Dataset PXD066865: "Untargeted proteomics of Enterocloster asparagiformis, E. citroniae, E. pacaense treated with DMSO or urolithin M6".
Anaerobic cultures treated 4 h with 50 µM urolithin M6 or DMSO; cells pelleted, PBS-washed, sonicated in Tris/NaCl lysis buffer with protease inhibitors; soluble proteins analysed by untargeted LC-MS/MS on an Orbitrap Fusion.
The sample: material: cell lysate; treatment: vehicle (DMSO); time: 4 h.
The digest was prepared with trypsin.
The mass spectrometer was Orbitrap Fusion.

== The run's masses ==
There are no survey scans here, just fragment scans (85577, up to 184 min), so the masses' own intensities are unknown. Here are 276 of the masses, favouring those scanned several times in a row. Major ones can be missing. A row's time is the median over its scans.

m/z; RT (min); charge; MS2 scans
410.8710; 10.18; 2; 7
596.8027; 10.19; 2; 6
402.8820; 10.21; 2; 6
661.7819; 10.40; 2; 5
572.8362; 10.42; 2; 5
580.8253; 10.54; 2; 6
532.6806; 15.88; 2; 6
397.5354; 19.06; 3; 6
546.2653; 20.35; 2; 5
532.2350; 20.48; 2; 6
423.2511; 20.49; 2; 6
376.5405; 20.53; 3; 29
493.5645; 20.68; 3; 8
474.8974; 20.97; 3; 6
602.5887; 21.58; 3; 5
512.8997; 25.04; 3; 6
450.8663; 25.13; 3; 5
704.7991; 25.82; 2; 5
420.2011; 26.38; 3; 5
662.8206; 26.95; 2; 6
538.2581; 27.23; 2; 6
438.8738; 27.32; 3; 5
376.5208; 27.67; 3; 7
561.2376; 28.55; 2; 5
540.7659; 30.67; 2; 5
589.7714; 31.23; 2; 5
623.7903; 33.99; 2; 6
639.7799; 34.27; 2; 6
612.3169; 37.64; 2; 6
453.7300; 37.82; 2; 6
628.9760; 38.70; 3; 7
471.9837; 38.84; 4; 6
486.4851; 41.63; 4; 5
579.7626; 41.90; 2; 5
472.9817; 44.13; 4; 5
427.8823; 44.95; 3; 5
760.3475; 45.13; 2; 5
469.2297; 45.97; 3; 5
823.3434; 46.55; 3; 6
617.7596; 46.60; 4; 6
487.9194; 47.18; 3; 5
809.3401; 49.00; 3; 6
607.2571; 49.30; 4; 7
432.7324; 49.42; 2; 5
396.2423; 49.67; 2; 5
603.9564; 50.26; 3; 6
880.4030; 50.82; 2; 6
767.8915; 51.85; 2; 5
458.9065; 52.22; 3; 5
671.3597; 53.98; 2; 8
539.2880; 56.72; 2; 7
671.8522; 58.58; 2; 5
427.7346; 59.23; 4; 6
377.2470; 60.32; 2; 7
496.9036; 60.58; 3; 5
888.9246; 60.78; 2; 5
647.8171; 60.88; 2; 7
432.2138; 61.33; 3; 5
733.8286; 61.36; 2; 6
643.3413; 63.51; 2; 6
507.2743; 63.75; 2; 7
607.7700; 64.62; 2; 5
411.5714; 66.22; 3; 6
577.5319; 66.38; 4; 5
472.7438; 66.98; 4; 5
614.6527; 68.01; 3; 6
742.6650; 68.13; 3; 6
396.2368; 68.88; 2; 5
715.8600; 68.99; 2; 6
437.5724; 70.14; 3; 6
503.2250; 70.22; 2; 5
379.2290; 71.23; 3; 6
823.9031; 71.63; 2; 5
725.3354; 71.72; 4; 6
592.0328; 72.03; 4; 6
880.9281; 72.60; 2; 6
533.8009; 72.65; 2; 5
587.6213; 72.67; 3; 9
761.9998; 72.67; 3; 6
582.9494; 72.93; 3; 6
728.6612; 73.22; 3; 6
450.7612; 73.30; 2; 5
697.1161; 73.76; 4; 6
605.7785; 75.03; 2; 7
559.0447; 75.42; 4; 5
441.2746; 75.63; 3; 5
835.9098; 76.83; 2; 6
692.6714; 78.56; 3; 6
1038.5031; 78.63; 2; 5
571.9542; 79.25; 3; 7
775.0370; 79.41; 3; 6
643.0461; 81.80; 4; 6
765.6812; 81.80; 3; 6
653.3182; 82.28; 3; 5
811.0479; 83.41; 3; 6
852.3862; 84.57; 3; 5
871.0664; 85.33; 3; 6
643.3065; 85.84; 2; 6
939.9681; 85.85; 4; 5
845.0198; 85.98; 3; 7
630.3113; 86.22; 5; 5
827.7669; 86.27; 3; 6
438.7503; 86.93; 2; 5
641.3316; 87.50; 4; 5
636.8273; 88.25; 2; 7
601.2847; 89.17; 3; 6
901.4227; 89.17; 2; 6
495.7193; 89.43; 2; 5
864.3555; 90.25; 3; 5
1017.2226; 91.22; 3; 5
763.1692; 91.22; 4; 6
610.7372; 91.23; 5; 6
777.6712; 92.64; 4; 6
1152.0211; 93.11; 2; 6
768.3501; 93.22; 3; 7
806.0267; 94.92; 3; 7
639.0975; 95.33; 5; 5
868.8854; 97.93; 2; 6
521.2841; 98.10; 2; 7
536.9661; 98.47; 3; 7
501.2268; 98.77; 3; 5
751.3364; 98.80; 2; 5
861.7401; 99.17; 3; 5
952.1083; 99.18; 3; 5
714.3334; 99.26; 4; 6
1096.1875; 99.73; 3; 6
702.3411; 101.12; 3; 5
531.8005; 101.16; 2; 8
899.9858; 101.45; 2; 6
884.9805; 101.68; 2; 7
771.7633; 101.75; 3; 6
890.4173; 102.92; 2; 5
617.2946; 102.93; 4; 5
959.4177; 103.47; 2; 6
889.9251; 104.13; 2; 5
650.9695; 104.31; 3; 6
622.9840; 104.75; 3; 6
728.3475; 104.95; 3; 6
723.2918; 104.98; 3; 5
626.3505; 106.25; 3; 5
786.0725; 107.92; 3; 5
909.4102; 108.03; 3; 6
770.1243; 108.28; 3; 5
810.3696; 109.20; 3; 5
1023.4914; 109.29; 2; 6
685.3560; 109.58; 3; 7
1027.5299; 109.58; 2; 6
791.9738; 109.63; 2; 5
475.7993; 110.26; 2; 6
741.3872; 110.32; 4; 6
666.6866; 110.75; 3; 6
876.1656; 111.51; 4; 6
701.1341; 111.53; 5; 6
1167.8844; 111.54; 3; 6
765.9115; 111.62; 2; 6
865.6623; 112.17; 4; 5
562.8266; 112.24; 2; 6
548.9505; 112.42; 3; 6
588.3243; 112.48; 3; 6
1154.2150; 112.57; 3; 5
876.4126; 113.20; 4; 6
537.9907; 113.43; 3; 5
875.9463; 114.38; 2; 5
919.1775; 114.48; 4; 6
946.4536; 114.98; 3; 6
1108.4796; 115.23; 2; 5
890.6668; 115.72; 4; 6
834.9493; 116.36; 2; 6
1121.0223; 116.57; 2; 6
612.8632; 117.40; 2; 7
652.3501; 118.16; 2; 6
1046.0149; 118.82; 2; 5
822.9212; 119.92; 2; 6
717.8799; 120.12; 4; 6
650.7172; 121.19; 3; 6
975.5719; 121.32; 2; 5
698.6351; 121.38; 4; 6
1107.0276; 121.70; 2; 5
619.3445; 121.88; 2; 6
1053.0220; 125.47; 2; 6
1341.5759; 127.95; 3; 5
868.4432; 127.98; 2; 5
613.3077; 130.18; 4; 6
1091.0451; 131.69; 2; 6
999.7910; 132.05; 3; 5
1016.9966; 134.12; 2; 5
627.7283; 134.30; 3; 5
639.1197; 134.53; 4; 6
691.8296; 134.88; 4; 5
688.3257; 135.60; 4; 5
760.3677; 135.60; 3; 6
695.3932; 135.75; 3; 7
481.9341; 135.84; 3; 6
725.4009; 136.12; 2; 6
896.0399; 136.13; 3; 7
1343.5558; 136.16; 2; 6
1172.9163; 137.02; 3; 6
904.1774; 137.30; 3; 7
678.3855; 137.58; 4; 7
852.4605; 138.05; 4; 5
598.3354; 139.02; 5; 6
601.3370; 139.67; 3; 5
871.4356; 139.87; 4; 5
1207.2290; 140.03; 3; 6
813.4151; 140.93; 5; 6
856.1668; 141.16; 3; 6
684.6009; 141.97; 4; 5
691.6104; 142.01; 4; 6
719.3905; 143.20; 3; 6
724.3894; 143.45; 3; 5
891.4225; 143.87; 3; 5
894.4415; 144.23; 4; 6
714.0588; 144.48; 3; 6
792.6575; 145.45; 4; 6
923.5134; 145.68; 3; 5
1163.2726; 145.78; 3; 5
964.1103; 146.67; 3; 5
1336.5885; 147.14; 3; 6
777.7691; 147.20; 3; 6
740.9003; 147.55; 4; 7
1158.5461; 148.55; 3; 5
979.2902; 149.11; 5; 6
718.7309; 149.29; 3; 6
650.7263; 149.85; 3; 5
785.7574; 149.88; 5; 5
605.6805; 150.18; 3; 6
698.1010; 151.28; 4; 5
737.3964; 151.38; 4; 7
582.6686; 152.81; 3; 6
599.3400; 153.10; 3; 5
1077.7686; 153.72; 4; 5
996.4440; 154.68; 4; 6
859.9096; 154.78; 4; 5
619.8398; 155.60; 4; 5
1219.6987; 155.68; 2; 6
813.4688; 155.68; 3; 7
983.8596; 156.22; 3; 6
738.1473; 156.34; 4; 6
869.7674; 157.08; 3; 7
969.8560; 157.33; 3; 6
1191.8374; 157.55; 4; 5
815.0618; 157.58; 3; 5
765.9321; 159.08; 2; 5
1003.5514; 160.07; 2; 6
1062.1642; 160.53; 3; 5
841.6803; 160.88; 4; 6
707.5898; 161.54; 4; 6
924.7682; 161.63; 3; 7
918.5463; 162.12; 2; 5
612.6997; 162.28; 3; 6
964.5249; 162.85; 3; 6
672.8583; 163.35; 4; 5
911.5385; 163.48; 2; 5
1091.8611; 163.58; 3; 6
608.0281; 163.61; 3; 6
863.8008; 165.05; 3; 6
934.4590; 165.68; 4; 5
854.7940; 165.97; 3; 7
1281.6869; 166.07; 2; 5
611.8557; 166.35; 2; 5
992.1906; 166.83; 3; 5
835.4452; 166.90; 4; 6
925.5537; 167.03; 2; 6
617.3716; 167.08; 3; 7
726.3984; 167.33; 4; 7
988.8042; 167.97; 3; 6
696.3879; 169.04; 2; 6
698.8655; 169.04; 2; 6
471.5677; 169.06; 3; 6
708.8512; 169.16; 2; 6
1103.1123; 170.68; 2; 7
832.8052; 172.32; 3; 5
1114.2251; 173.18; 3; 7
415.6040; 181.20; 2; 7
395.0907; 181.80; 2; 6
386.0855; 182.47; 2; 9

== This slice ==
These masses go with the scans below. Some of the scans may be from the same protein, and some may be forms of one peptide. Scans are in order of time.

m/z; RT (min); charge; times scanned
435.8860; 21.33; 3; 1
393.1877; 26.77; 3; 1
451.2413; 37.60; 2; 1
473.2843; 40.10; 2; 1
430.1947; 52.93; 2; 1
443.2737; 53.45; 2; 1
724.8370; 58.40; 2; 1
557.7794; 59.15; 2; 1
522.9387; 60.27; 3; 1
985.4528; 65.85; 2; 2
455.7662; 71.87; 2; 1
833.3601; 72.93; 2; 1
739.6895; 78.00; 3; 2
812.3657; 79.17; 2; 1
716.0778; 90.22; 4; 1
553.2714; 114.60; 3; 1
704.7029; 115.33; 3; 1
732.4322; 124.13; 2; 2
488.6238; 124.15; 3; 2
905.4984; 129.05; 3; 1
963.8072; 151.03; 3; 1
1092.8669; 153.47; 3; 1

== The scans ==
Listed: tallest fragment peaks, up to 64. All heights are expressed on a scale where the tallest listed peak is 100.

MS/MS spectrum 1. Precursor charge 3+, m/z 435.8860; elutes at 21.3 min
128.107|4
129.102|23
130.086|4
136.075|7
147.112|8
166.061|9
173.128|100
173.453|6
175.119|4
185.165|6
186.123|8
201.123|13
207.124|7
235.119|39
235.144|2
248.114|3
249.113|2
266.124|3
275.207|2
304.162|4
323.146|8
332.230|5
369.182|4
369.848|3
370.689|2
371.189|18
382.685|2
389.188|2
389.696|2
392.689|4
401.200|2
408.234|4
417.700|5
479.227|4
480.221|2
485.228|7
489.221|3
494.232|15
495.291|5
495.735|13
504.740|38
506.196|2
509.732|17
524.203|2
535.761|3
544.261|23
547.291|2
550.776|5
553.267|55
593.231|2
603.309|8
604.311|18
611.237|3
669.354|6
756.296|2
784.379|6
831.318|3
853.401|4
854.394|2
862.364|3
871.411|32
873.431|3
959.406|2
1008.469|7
Sequence: TVPHSDSSYGKK
Match confidence: 99%
Ion assignments:
129.102: y1-18
130.086: y1-17
136.075: imm. Y
147.112: y1
173.128: a2
186.123: int GK
201.123: b2
207.124: int PH-28
235.119: int PH
275.207: y2
332.230: y3
369.182: y10(3+)
392.689: y7(2+)
495.291: y4
495.735: y9-18(2+)
504.740: y9(2+)
544.261: y10-18(2+)
553.267: y10(2+)
611.237: int PHSDSS
669.354: y6
784.379: y7
853.401: y8-18
854.394: y8-17
871.411: y8
1008.469: y9

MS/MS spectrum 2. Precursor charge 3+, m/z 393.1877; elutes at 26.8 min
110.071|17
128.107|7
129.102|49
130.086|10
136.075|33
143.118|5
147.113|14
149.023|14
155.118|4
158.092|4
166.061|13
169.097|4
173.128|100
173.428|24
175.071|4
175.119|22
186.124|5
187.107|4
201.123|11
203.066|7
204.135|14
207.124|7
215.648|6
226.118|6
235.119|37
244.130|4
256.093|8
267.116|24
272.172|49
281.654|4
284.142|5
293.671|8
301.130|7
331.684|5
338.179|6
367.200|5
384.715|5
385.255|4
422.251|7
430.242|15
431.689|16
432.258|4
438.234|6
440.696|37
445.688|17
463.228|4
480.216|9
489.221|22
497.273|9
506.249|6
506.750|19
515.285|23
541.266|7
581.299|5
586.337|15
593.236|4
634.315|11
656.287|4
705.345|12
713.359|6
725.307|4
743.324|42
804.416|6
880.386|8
Against scan 1, the neutral mass is about 128.09 Da lighter. Recurring here: that scan's b2 and y1. Moved by the same mass: that scan's y3 to 204.135 (y2 here), y4 to 367.200 (y3 here), y6 to 541.266 (y5 here), y7 to 656.287 (y6 here), y8 to 743.324 (y7 here).
Sequence: TVPHSDSSYGK
Match confidence: 99%
Ion assignments:
110.071: imm. H
129.102: y1-18
130.086: y1-17
136.075: imm. Y
147.113: y1
173.128: a2
175.071: int SS
186.124: y2-18
187.107: y2-17
201.123: b2
203.066: int SD
204.135: y2
207.124: int PH-28
235.119: int PH
367.200: y3
431.689: y8-18(2+)
440.696: y8(2+)
480.216: y9-18(2+)
489.221: y9(2+)
541.266: y5
656.287: y6
725.307: y7-18
743.324: y7
880.386: y8

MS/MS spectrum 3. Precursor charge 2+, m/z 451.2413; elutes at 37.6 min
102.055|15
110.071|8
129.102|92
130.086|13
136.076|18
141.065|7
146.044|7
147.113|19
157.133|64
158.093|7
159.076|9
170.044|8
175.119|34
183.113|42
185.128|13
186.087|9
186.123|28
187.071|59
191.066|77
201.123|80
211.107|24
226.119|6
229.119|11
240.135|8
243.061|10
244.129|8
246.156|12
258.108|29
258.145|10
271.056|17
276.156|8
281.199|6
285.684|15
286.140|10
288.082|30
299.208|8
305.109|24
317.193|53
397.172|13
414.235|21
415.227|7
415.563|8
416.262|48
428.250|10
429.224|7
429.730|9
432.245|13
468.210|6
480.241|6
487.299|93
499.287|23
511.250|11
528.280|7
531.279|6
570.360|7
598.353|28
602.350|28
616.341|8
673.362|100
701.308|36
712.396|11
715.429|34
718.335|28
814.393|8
Sequence: EVGEAVAAR
Match confidence: 99%
Ion assignments:
102.055: a1
158.093: y1-17
175.119: y1
201.123: a2
211.107: b2-18
229.119: b2
246.156: y2
258.108: int GEA
258.145: a3
286.140: b3
317.193: y3
397.172: b4-18
416.262: y4
468.210: b5-18
487.299: y5
616.341: y6
673.362: y7

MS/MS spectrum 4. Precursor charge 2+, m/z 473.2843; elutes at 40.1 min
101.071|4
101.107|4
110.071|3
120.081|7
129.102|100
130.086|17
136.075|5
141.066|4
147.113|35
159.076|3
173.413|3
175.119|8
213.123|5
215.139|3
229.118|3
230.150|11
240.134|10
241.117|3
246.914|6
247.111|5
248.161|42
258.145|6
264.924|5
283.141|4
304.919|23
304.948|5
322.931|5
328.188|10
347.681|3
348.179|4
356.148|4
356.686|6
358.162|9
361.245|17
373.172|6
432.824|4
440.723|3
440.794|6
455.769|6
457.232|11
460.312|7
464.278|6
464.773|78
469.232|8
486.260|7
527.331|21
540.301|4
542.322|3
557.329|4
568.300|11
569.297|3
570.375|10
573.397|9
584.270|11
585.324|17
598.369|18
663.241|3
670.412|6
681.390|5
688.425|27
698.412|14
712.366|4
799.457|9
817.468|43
Sequence: KEDIVITK
Match confidence: 99%
Ion assignments:
101.107: a1
129.102: y1-18
130.086: y1-17
147.113: y1
215.139: int IT
229.118: int DI
230.150: a2
240.134: b2-18
241.117: b2-17
248.161: y2
258.145: b2
328.188: int DIV
356.148: b3-17
358.162: int EDI
361.245: y3
373.172: b3
457.232: int EDIV
460.312: y4
464.278: parent-18(2+)
464.773: parent-17(2+)
469.232: b4-17
486.260: b4
557.329: a5
568.300: b5-17
573.397: y5
585.324: b5
670.412: y6-18
688.425: y6
698.412: b6
799.457: b7
817.468: y7

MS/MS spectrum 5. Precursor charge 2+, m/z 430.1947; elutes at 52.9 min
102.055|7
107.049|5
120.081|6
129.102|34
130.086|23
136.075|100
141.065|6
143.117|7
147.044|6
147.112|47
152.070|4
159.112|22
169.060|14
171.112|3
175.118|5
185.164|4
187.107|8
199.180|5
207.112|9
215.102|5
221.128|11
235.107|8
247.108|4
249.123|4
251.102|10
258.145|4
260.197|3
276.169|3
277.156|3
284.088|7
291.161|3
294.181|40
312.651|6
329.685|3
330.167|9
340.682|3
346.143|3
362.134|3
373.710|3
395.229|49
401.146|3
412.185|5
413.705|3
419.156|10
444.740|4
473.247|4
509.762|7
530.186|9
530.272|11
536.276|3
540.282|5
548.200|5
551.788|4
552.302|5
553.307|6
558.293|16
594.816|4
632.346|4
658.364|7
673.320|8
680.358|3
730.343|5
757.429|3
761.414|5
Sequence: EGDYTFK
Match confidence: 99%
Ion assignments:
102.055: a1
120.081: imm. F
129.102: y1-18
130.086: y1-17
136.075: imm. Y
147.112: y1
169.060: b2-18
221.128: int TF-28
249.123: int TF
276.169: y2-18
277.156: y2-17
284.088: b3-18
294.181: y2
395.229: y3
412.185: int YTF
540.282: y4-18
548.200: b5-18
558.293: y4
673.320: y5
730.343: y6

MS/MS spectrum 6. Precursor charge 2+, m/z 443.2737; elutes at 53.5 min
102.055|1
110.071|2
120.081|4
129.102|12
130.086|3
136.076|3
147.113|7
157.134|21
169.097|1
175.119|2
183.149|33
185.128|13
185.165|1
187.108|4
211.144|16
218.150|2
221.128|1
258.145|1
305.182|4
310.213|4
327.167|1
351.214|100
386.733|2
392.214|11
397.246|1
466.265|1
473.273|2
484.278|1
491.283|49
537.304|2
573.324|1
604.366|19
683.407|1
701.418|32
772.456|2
Sequence: LAPIVSSAK
Match confidence: 99%
Ion assignments:
129.102: y1-18
130.086: y1-17
147.113: y1
157.134: a2
169.097: int AP
183.149: int PI-28
185.128: b2
187.108: int VS
211.144: int PI
218.150: y2
305.182: y3
310.213: int PIV
351.214: y7(2+)
386.733: y8(2+)
392.214: y4
397.246: int PIVS
473.273: y5-18
484.278: int PIVSS
491.283: y5
604.366: y6
683.407: y7-18
701.418: y7
772.456: y8

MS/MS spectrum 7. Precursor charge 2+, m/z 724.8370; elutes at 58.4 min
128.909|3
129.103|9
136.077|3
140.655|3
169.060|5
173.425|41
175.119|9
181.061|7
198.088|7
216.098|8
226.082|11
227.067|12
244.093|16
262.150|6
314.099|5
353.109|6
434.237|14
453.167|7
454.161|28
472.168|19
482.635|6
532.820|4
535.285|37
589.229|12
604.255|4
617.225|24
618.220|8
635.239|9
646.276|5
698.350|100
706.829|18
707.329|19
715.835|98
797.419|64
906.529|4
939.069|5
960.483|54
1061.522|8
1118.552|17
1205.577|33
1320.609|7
Sequence: QDSGTYVYTTASR
Match confidence: 99%
Ion assignments:
136.077: imm. Y
175.119: y1
216.098: a2
226.082: b2-18
227.067: b2-17
244.093: b2
262.150: y2
314.099: b3-17
434.237: y4
472.168: b5-17
535.285: y5
635.239: b6-17
698.350: y6
715.835: parent-18(2+)
797.419: y7
960.483: y8
1061.522: y9
1118.552: y10
1205.577: y11
1320.609: y12

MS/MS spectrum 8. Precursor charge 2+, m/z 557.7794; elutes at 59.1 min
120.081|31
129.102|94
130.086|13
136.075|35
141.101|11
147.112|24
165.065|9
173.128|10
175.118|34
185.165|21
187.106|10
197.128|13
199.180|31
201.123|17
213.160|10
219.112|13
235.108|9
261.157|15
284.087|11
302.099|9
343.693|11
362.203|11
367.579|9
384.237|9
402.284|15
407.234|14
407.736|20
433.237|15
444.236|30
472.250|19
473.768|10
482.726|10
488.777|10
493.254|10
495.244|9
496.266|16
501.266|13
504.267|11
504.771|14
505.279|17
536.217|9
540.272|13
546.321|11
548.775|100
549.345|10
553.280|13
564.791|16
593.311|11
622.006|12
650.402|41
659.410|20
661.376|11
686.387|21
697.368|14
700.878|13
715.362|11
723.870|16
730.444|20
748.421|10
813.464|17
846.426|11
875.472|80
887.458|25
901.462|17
Against scan 5, this peptide measures about 255.17 Da heavier. Shifted by that mass: scan 5's y1 to 402.284 (y3 here), y2 to 549.345 (y4 here), y3 to 650.402 (y5 here), y4 to 813.464 (y6 here).
Sequence: EGDYTFKVR
Match confidence: 90%
Ion assignments:
120.081: imm. F
136.075: imm. Y
175.118: y1
284.087: b3-18
302.099: b3
402.284: y3
407.234: y6(2+)
493.254: y8(2+)
548.775: parent-18(2+)
549.345: y4
650.402: y5
813.464: y6

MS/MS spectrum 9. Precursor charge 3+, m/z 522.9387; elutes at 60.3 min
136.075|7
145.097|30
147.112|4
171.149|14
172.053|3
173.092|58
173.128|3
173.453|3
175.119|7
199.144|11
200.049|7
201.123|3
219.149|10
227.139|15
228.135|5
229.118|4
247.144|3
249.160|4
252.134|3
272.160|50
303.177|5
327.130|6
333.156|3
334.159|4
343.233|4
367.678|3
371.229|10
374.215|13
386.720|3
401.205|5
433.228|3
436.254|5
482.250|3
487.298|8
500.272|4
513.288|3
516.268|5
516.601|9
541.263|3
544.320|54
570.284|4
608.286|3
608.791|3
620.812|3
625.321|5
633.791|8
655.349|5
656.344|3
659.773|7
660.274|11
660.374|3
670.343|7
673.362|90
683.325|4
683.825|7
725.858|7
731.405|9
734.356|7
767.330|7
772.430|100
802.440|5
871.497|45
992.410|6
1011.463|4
Sequence: VQVTKEFDDSTVAK
Match confidence: 90%
Ion assignments:
147.112: y1
201.123: y2-17
228.135: b2
570.284: y10(2+)
620.812: y11(2+)
670.343: y12(2+)
725.858: y13-17(2+)
1011.463: y9
Looks chimeric with: TAVVEGLAQR (2+), giving b2 173.092, y1 175.119, b3 272.160, y2 303.177, b4 371.229, y3 374.215, y4 487.298, b5 500.272, y5 544.320, y6 673.362, y7 772.430, y8 871.497

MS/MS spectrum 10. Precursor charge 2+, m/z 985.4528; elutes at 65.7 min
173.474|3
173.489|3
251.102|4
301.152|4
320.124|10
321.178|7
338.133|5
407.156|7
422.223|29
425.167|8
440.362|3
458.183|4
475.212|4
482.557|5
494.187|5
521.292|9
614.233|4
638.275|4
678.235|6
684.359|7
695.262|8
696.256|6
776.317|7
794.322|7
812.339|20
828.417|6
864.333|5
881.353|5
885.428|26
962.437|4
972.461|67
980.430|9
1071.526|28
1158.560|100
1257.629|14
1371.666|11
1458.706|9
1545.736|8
Sequence: SSYSSSNVSVSGGSYVTSSK
Match confidence: 99%
Ion assignments:
251.102: int SY
301.152: int SNV
320.124: b3-18
321.178: y3
338.133: b3
407.156: b4-18
422.223: y4
425.167: b4
494.187: b5-18
521.292: y5
684.359: y6
695.262: b7-18
794.322: b8-18
812.339: b8
881.353: b9-18
885.428: y9
972.461: y10
980.430: b10-18
1071.526: y11
1158.560: y12
1257.629: y13
1371.666: y14
1458.706: y15
1545.736: y16

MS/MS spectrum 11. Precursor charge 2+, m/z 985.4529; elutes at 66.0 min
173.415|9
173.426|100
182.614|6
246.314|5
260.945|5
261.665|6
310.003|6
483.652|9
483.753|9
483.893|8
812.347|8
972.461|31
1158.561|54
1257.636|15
The same precursor as scan 10 and at about the same time. The peaks in common include that scan's b8, y10, y12 and y13.
Sequence: SSYSSSNVSVSGGSYVTSSK
Match confidence: 60%
Ion assignments:
812.347: b8
972.461: y10
1158.561: y12
1257.636: y13

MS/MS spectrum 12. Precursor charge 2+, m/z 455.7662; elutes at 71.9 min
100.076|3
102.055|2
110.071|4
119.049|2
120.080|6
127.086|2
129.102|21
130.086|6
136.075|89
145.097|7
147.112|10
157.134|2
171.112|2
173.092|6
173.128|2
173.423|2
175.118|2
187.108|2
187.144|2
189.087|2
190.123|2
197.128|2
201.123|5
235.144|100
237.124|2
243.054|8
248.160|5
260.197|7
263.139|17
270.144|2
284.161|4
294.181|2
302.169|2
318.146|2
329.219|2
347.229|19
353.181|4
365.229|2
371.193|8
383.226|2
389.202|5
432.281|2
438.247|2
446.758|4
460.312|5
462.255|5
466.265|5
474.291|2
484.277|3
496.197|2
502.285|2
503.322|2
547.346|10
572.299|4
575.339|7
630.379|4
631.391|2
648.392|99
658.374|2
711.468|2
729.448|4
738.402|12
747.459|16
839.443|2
Sequence: YVTSISLK
Match confidence: 99%
Ion assignments:
129.102: y1-18
130.086: y1-17
136.075: imm. Y
147.112: y1
173.128: int VT-28
189.087: int TS
201.123: int VT
235.144: a2
260.197: y2
263.139: b2
284.161: int TSI-18
302.169: int TSI
329.219: y3-18
347.229: y3
365.229: y7-18(2+)
389.202: int TSIS
446.758: parent-18(2+)
460.312: y4
547.346: y5
630.379: y6-18
648.392: y6
729.448: y7-18
747.459: y7

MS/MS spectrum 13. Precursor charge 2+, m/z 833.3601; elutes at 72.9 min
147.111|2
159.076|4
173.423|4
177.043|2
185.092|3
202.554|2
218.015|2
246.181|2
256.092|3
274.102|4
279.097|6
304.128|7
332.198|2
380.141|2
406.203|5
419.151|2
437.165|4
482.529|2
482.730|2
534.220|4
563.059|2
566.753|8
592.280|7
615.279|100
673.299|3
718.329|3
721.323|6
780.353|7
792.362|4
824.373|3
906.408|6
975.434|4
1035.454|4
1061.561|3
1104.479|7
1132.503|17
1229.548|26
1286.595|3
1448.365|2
Sequence: GTYDPPENAEWGSSR
Match confidence: 98%
Ion assignments:
159.076: b2
279.097: int YD
304.128: b3-18
406.203: y4
419.151: b4-18
437.165: b4
534.220: b5
566.753: y10(2+)
592.280: y5
615.279: y11(2+)
721.323: y6
792.362: y7
906.408: y8
1035.454: y9
1132.503: y10
1229.548: y11

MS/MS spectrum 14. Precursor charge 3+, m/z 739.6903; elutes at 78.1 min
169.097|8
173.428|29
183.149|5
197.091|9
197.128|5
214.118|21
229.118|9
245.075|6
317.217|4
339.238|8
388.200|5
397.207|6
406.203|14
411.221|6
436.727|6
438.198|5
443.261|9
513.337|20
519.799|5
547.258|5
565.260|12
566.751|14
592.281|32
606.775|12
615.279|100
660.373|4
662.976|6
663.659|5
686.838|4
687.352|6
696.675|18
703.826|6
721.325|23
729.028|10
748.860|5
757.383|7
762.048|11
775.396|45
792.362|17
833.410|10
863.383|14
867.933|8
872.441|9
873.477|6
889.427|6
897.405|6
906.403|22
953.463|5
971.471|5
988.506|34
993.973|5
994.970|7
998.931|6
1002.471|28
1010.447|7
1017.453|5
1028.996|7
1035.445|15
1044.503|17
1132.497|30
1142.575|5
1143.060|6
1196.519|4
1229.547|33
Against scan 13, this peptide measures about 551.34 Da heavier. Recurring here: that scan's y6, y7, y8, y9, y10, y10(2+), y11 and y11(2+). Moved by the same mass: that scan's b4 to 988.506 (b9 here).
Sequence: VNPIKGTYDPPENAEWGSSR
Match confidence: 99%
Ion assignments:
197.091: b2-17
214.118: b2
339.238: int PIK
406.203: y4
438.198: int PPEN
566.751: y10(2+)
592.281: y5
615.279: y11(2+)
660.373: int PIKGTY
721.325: y6
792.362: y7
873.477: b8
897.405: y16(2+)
906.403: y8
971.471: b9-17
988.506: b9
1002.471: y18(2+)
1035.445: y9
1132.497: y10
1229.547: y11

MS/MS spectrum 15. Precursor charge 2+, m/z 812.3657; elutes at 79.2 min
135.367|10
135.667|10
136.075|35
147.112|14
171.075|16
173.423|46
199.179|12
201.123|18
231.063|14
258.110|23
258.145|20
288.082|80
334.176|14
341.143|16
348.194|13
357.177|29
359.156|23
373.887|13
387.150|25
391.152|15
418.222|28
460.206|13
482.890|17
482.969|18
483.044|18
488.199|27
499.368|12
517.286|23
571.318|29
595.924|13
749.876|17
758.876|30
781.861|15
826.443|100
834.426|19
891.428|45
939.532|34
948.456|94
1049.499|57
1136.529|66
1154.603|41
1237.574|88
Sequence: DDGVTSTGGTTDVGWR
Match confidence: 99%
Ion assignments:
201.123: int VT
231.063: b2
258.145: int GVT
288.082: b3
359.156: a4
387.150: b4
418.222: y3
460.206: a5
488.199: b5
517.286: y4
891.428: y8
948.456: y9
1049.499: y10
1136.529: y11
1237.574: y12
Looks chimeric with: AGEVIGSALPASPGAAAGK (2+), giving y1 147.112, b3 258.110, b4 357.177, y7 571.318, y10 826.443

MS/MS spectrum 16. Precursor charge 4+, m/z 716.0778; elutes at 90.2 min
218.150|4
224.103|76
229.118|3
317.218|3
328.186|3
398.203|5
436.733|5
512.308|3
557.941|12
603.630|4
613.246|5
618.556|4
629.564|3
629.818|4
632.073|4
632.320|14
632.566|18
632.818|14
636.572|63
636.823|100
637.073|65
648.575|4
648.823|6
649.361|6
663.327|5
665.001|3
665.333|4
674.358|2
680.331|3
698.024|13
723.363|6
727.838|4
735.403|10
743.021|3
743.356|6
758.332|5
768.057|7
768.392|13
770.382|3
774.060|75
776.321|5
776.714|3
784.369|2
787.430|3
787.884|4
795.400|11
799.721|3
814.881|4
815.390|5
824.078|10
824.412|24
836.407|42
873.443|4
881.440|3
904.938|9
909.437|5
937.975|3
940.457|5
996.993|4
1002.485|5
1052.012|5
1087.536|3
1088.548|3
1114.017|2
Sequence: not identified

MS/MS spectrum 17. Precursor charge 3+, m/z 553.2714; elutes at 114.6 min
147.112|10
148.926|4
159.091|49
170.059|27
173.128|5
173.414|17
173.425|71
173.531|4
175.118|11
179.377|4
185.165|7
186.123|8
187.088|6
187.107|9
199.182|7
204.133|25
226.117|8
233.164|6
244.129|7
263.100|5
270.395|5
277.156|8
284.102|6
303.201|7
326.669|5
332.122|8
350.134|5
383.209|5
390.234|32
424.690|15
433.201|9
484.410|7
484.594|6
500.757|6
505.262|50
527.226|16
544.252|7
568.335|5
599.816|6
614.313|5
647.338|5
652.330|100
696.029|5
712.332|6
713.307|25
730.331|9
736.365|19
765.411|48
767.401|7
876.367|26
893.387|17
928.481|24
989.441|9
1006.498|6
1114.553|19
Sequence: WNDKWYLFDSVGK
Match confidence: 99%
Ion assignments:
147.112: y1
159.091: imm. W
186.123: y2-18
187.107: y2-17
204.133: y2
244.129: y5-18(2+)
263.100: int FD
277.156: int YL
284.102: b2-17
303.201: y3
326.669: y6(2+)
332.122: int FDS-18
350.134: int FDS
383.209: y7(2+)
390.234: y4
505.262: y5
527.226: b4-17
544.252: b4
652.330: y6
713.307: b5-17
730.331: b5
736.365: y12(2+)
765.411: y7
876.367: b6-17
893.387: b6
928.481: y8
989.441: b7-17
1114.553: y9

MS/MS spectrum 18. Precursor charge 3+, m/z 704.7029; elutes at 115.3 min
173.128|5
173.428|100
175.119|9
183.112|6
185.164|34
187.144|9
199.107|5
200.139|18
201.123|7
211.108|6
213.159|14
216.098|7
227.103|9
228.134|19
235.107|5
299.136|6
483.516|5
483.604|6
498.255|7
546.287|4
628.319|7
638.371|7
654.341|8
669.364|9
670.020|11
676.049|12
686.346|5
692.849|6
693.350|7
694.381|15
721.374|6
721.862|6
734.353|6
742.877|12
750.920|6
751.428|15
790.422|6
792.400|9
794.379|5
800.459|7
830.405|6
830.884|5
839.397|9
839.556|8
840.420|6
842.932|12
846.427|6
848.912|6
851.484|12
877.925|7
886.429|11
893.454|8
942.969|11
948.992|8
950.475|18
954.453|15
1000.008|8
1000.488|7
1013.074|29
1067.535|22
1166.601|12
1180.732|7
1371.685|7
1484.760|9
Sequence: LVNTTVNGFVLDANGVWRH
Match confidence: 99%
Ion assignments:
185.164: a2
213.159: b2
498.255: y3
654.341: y5
734.353: y13-17(2+)
742.877: y13(2+)
792.400: y14(2+)
842.932: y15(2+)
893.454: y16(2+)
950.475: y17(2+)
954.453: y8
1000.008: y18(2+)
1067.535: y9
1166.601: y10

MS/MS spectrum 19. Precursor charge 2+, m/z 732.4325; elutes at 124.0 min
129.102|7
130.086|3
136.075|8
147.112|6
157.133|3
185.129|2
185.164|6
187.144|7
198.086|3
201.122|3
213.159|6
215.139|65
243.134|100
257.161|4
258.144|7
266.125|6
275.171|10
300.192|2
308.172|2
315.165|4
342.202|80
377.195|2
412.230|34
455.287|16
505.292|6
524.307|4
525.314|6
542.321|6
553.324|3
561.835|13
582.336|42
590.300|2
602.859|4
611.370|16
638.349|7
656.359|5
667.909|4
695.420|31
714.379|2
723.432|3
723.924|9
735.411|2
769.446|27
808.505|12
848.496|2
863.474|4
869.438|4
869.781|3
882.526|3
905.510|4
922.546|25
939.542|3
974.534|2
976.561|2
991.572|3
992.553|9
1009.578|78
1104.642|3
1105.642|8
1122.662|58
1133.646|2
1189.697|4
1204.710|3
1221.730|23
Sequence: VAKVEELLAGLHGK
Match confidence: 90%
Ion assignments:
129.102: y1-18
130.086: y1-17
147.112: y1
582.336: y6
638.349: b6-18
656.359: b6
695.420: y7
723.432: parent-18(2+)
723.924: parent-17(2+)
769.446: b7
808.505: y8
882.526: b8

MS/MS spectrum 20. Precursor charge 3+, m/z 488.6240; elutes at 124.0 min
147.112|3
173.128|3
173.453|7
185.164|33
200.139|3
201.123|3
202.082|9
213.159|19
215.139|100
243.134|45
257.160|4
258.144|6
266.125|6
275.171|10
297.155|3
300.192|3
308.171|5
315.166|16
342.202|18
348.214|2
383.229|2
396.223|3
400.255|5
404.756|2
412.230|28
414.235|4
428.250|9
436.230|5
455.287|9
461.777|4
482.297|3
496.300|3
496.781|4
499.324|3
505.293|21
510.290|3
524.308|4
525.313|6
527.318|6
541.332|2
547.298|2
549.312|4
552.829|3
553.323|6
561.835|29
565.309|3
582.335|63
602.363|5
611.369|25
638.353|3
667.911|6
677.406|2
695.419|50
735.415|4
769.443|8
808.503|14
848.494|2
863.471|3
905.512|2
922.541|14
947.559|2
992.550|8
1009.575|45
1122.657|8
Same neutral mass as scan 19, in a different charge state and at about the same time. Shared peaks include scan 19's b7, y1, y6, y7 and y8.
Sequence: VAKVEELLAGLHGK
Match confidence: 90%
Ion assignments:
147.112: y1
308.171: int GLH
348.214: y7(2+)
404.756: y8(2+)
428.250: int AKVE
499.324: a5
510.290: b5-17
527.318: b5
565.309: y6-17
582.335: y6
638.353: b6-18
695.419: y7
769.443: b7
808.503: y8

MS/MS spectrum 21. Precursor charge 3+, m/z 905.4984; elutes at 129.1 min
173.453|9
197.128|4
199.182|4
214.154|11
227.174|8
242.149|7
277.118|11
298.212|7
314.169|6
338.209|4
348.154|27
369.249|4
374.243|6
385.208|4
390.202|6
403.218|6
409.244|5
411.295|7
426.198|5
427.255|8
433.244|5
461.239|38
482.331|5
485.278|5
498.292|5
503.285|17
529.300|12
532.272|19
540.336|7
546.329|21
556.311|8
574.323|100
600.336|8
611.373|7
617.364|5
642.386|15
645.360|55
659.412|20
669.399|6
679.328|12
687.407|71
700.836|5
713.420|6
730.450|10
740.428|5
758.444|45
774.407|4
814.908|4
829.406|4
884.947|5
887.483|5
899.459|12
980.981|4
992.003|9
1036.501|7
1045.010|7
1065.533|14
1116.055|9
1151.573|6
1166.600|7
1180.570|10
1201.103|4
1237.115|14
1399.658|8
Sequence: unidentified

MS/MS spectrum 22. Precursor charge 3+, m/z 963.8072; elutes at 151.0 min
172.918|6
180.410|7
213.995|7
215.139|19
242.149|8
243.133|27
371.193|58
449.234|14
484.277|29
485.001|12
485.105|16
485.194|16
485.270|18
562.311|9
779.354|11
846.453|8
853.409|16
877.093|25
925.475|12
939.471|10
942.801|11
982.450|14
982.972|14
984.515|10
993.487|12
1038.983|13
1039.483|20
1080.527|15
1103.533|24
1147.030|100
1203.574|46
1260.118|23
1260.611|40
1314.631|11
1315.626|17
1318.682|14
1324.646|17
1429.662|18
Sequence: IEQLISEIEEYIDTC[+58.0055]KYQALSNTK
Match confidence: 90%
Ion assignments:
215.139: a2
242.149: int QL
243.133: b2
371.193: b3
449.234: y4
484.277: b4
853.409: y14(2+)
982.450: y16(2+)
1038.983: y17(2+)
1039.483: y17(2+) isotope
1147.030: y19(2+)
1203.574: y20(2+)
1260.118: y21(2+)
1260.611: y21(2+) isotope
1314.631: y11
1315.626: y22-17(2+)
1429.662: y12

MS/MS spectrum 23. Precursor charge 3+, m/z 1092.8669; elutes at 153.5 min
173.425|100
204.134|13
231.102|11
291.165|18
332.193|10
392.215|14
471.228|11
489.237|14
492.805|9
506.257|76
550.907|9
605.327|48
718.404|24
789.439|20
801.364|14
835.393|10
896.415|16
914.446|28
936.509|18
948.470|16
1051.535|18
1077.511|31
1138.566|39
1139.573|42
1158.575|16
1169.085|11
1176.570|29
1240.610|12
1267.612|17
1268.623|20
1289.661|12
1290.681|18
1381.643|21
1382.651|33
Sequence: unassigned

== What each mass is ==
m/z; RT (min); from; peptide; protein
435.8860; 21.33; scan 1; TVPHSDSSYGKK; Cell wall-binding repeat protein (C0CVF7)
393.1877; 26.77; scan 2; TVPHSDSSYGK; Cell wall-binding repeat protein (C0CVF7)
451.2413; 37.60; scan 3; EVGEAVAAR; Cd(2+)-exporting ATPase (A0ABV2FW88)
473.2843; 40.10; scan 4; KEDIVITK; Probable nitronate monooxygenase (A0A3E2V959)
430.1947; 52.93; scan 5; EGDYTFK; Cell wall-binding repeat protein (C0CVF7)
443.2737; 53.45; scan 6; LAPIVSSAK; Probable nitronate monooxygenase (A0A3E2V959)
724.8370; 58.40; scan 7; QDSGTYVYTTASR; Cell wall-binding repeat protein (C0CVF7)
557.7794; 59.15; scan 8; EGDYTFKVR; Cell wall-binding repeat protein (C0CVF7)
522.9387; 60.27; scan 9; VQVTKEFDDSTVAK; Cd(2+)-exporting ATPase (A0ABV2FW88)
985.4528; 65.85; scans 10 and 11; SSYSSSNVSVSGGSYVTSSK; Cell wall-binding repeat protein (C0CVF7)
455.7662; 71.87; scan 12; YVTSISLK; Cell wall-binding repeat protein (C0CVF7)
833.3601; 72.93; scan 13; GTYDPPENAEWGSSR; Cell wall-binding repeat protein (C0CVF7)
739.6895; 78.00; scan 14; VNPIKGTYDPPENAEWGSSR; Cell wall-binding repeat protein (C0CVF7)
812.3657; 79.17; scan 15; DDGVTSTGGTTDVGWR; Cell wall-binding repeat protein (C0CVF7)
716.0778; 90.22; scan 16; unlabelled; -
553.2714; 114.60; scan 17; WNDKWYLFDSVGK; Cell wall-binding repeat protein (C0CVF7)
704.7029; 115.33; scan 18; LVNTTVNGFVLDANGVWRH; Cell wall-binding repeat protein (C0CVF7)
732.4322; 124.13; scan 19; VAKVEELLAGLHGK; a variant or close relative of Cd(2+)-exporting ATPase (A0ABV2FW88)
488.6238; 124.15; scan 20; VAKVEELLAGLHGK; a variant or close relative of Cd(2+)-exporting ATPase (A0ABV2FW88)
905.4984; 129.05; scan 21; unlabelled; -
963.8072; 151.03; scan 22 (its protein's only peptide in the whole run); IEQLISEIEEYIDTC[+58.0055]KYQALSNTK; Vacuolar family H+-ATPase subunit H (C0D0K2) (rests on one peptide)
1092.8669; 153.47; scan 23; unlabelled; -

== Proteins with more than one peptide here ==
- Scans 1, 2, 5, 7, 8, 10, 12, 13, 14, 15, 17 and 18: 12 peptides of Cell wall-binding repeat protein (CLOSTASPAR_00960, C0CVF7, [Clostridium] asparagiforme). These scans cover residues 42-49, 71-83, 124-143, 154-173, 219-239, 264-279, 302-314 and 403-421 of its 421 residues. Scan 11 may belong here too.
- Scans 3, 9, 19 and 20: 3 peptides of Cd(2+)-exporting ATPase (ABID13_001905, A0ABV2FW88, Enterocloster citroniae) or of its close relatives.
- Scans 4 and 6: 2 peptides of Probable nitronate monooxygenase (ABID13_003653, A0A3E2V959, Enterocloster citroniae). These scans cover residues 146-154 and 285-292 of its 384 residues.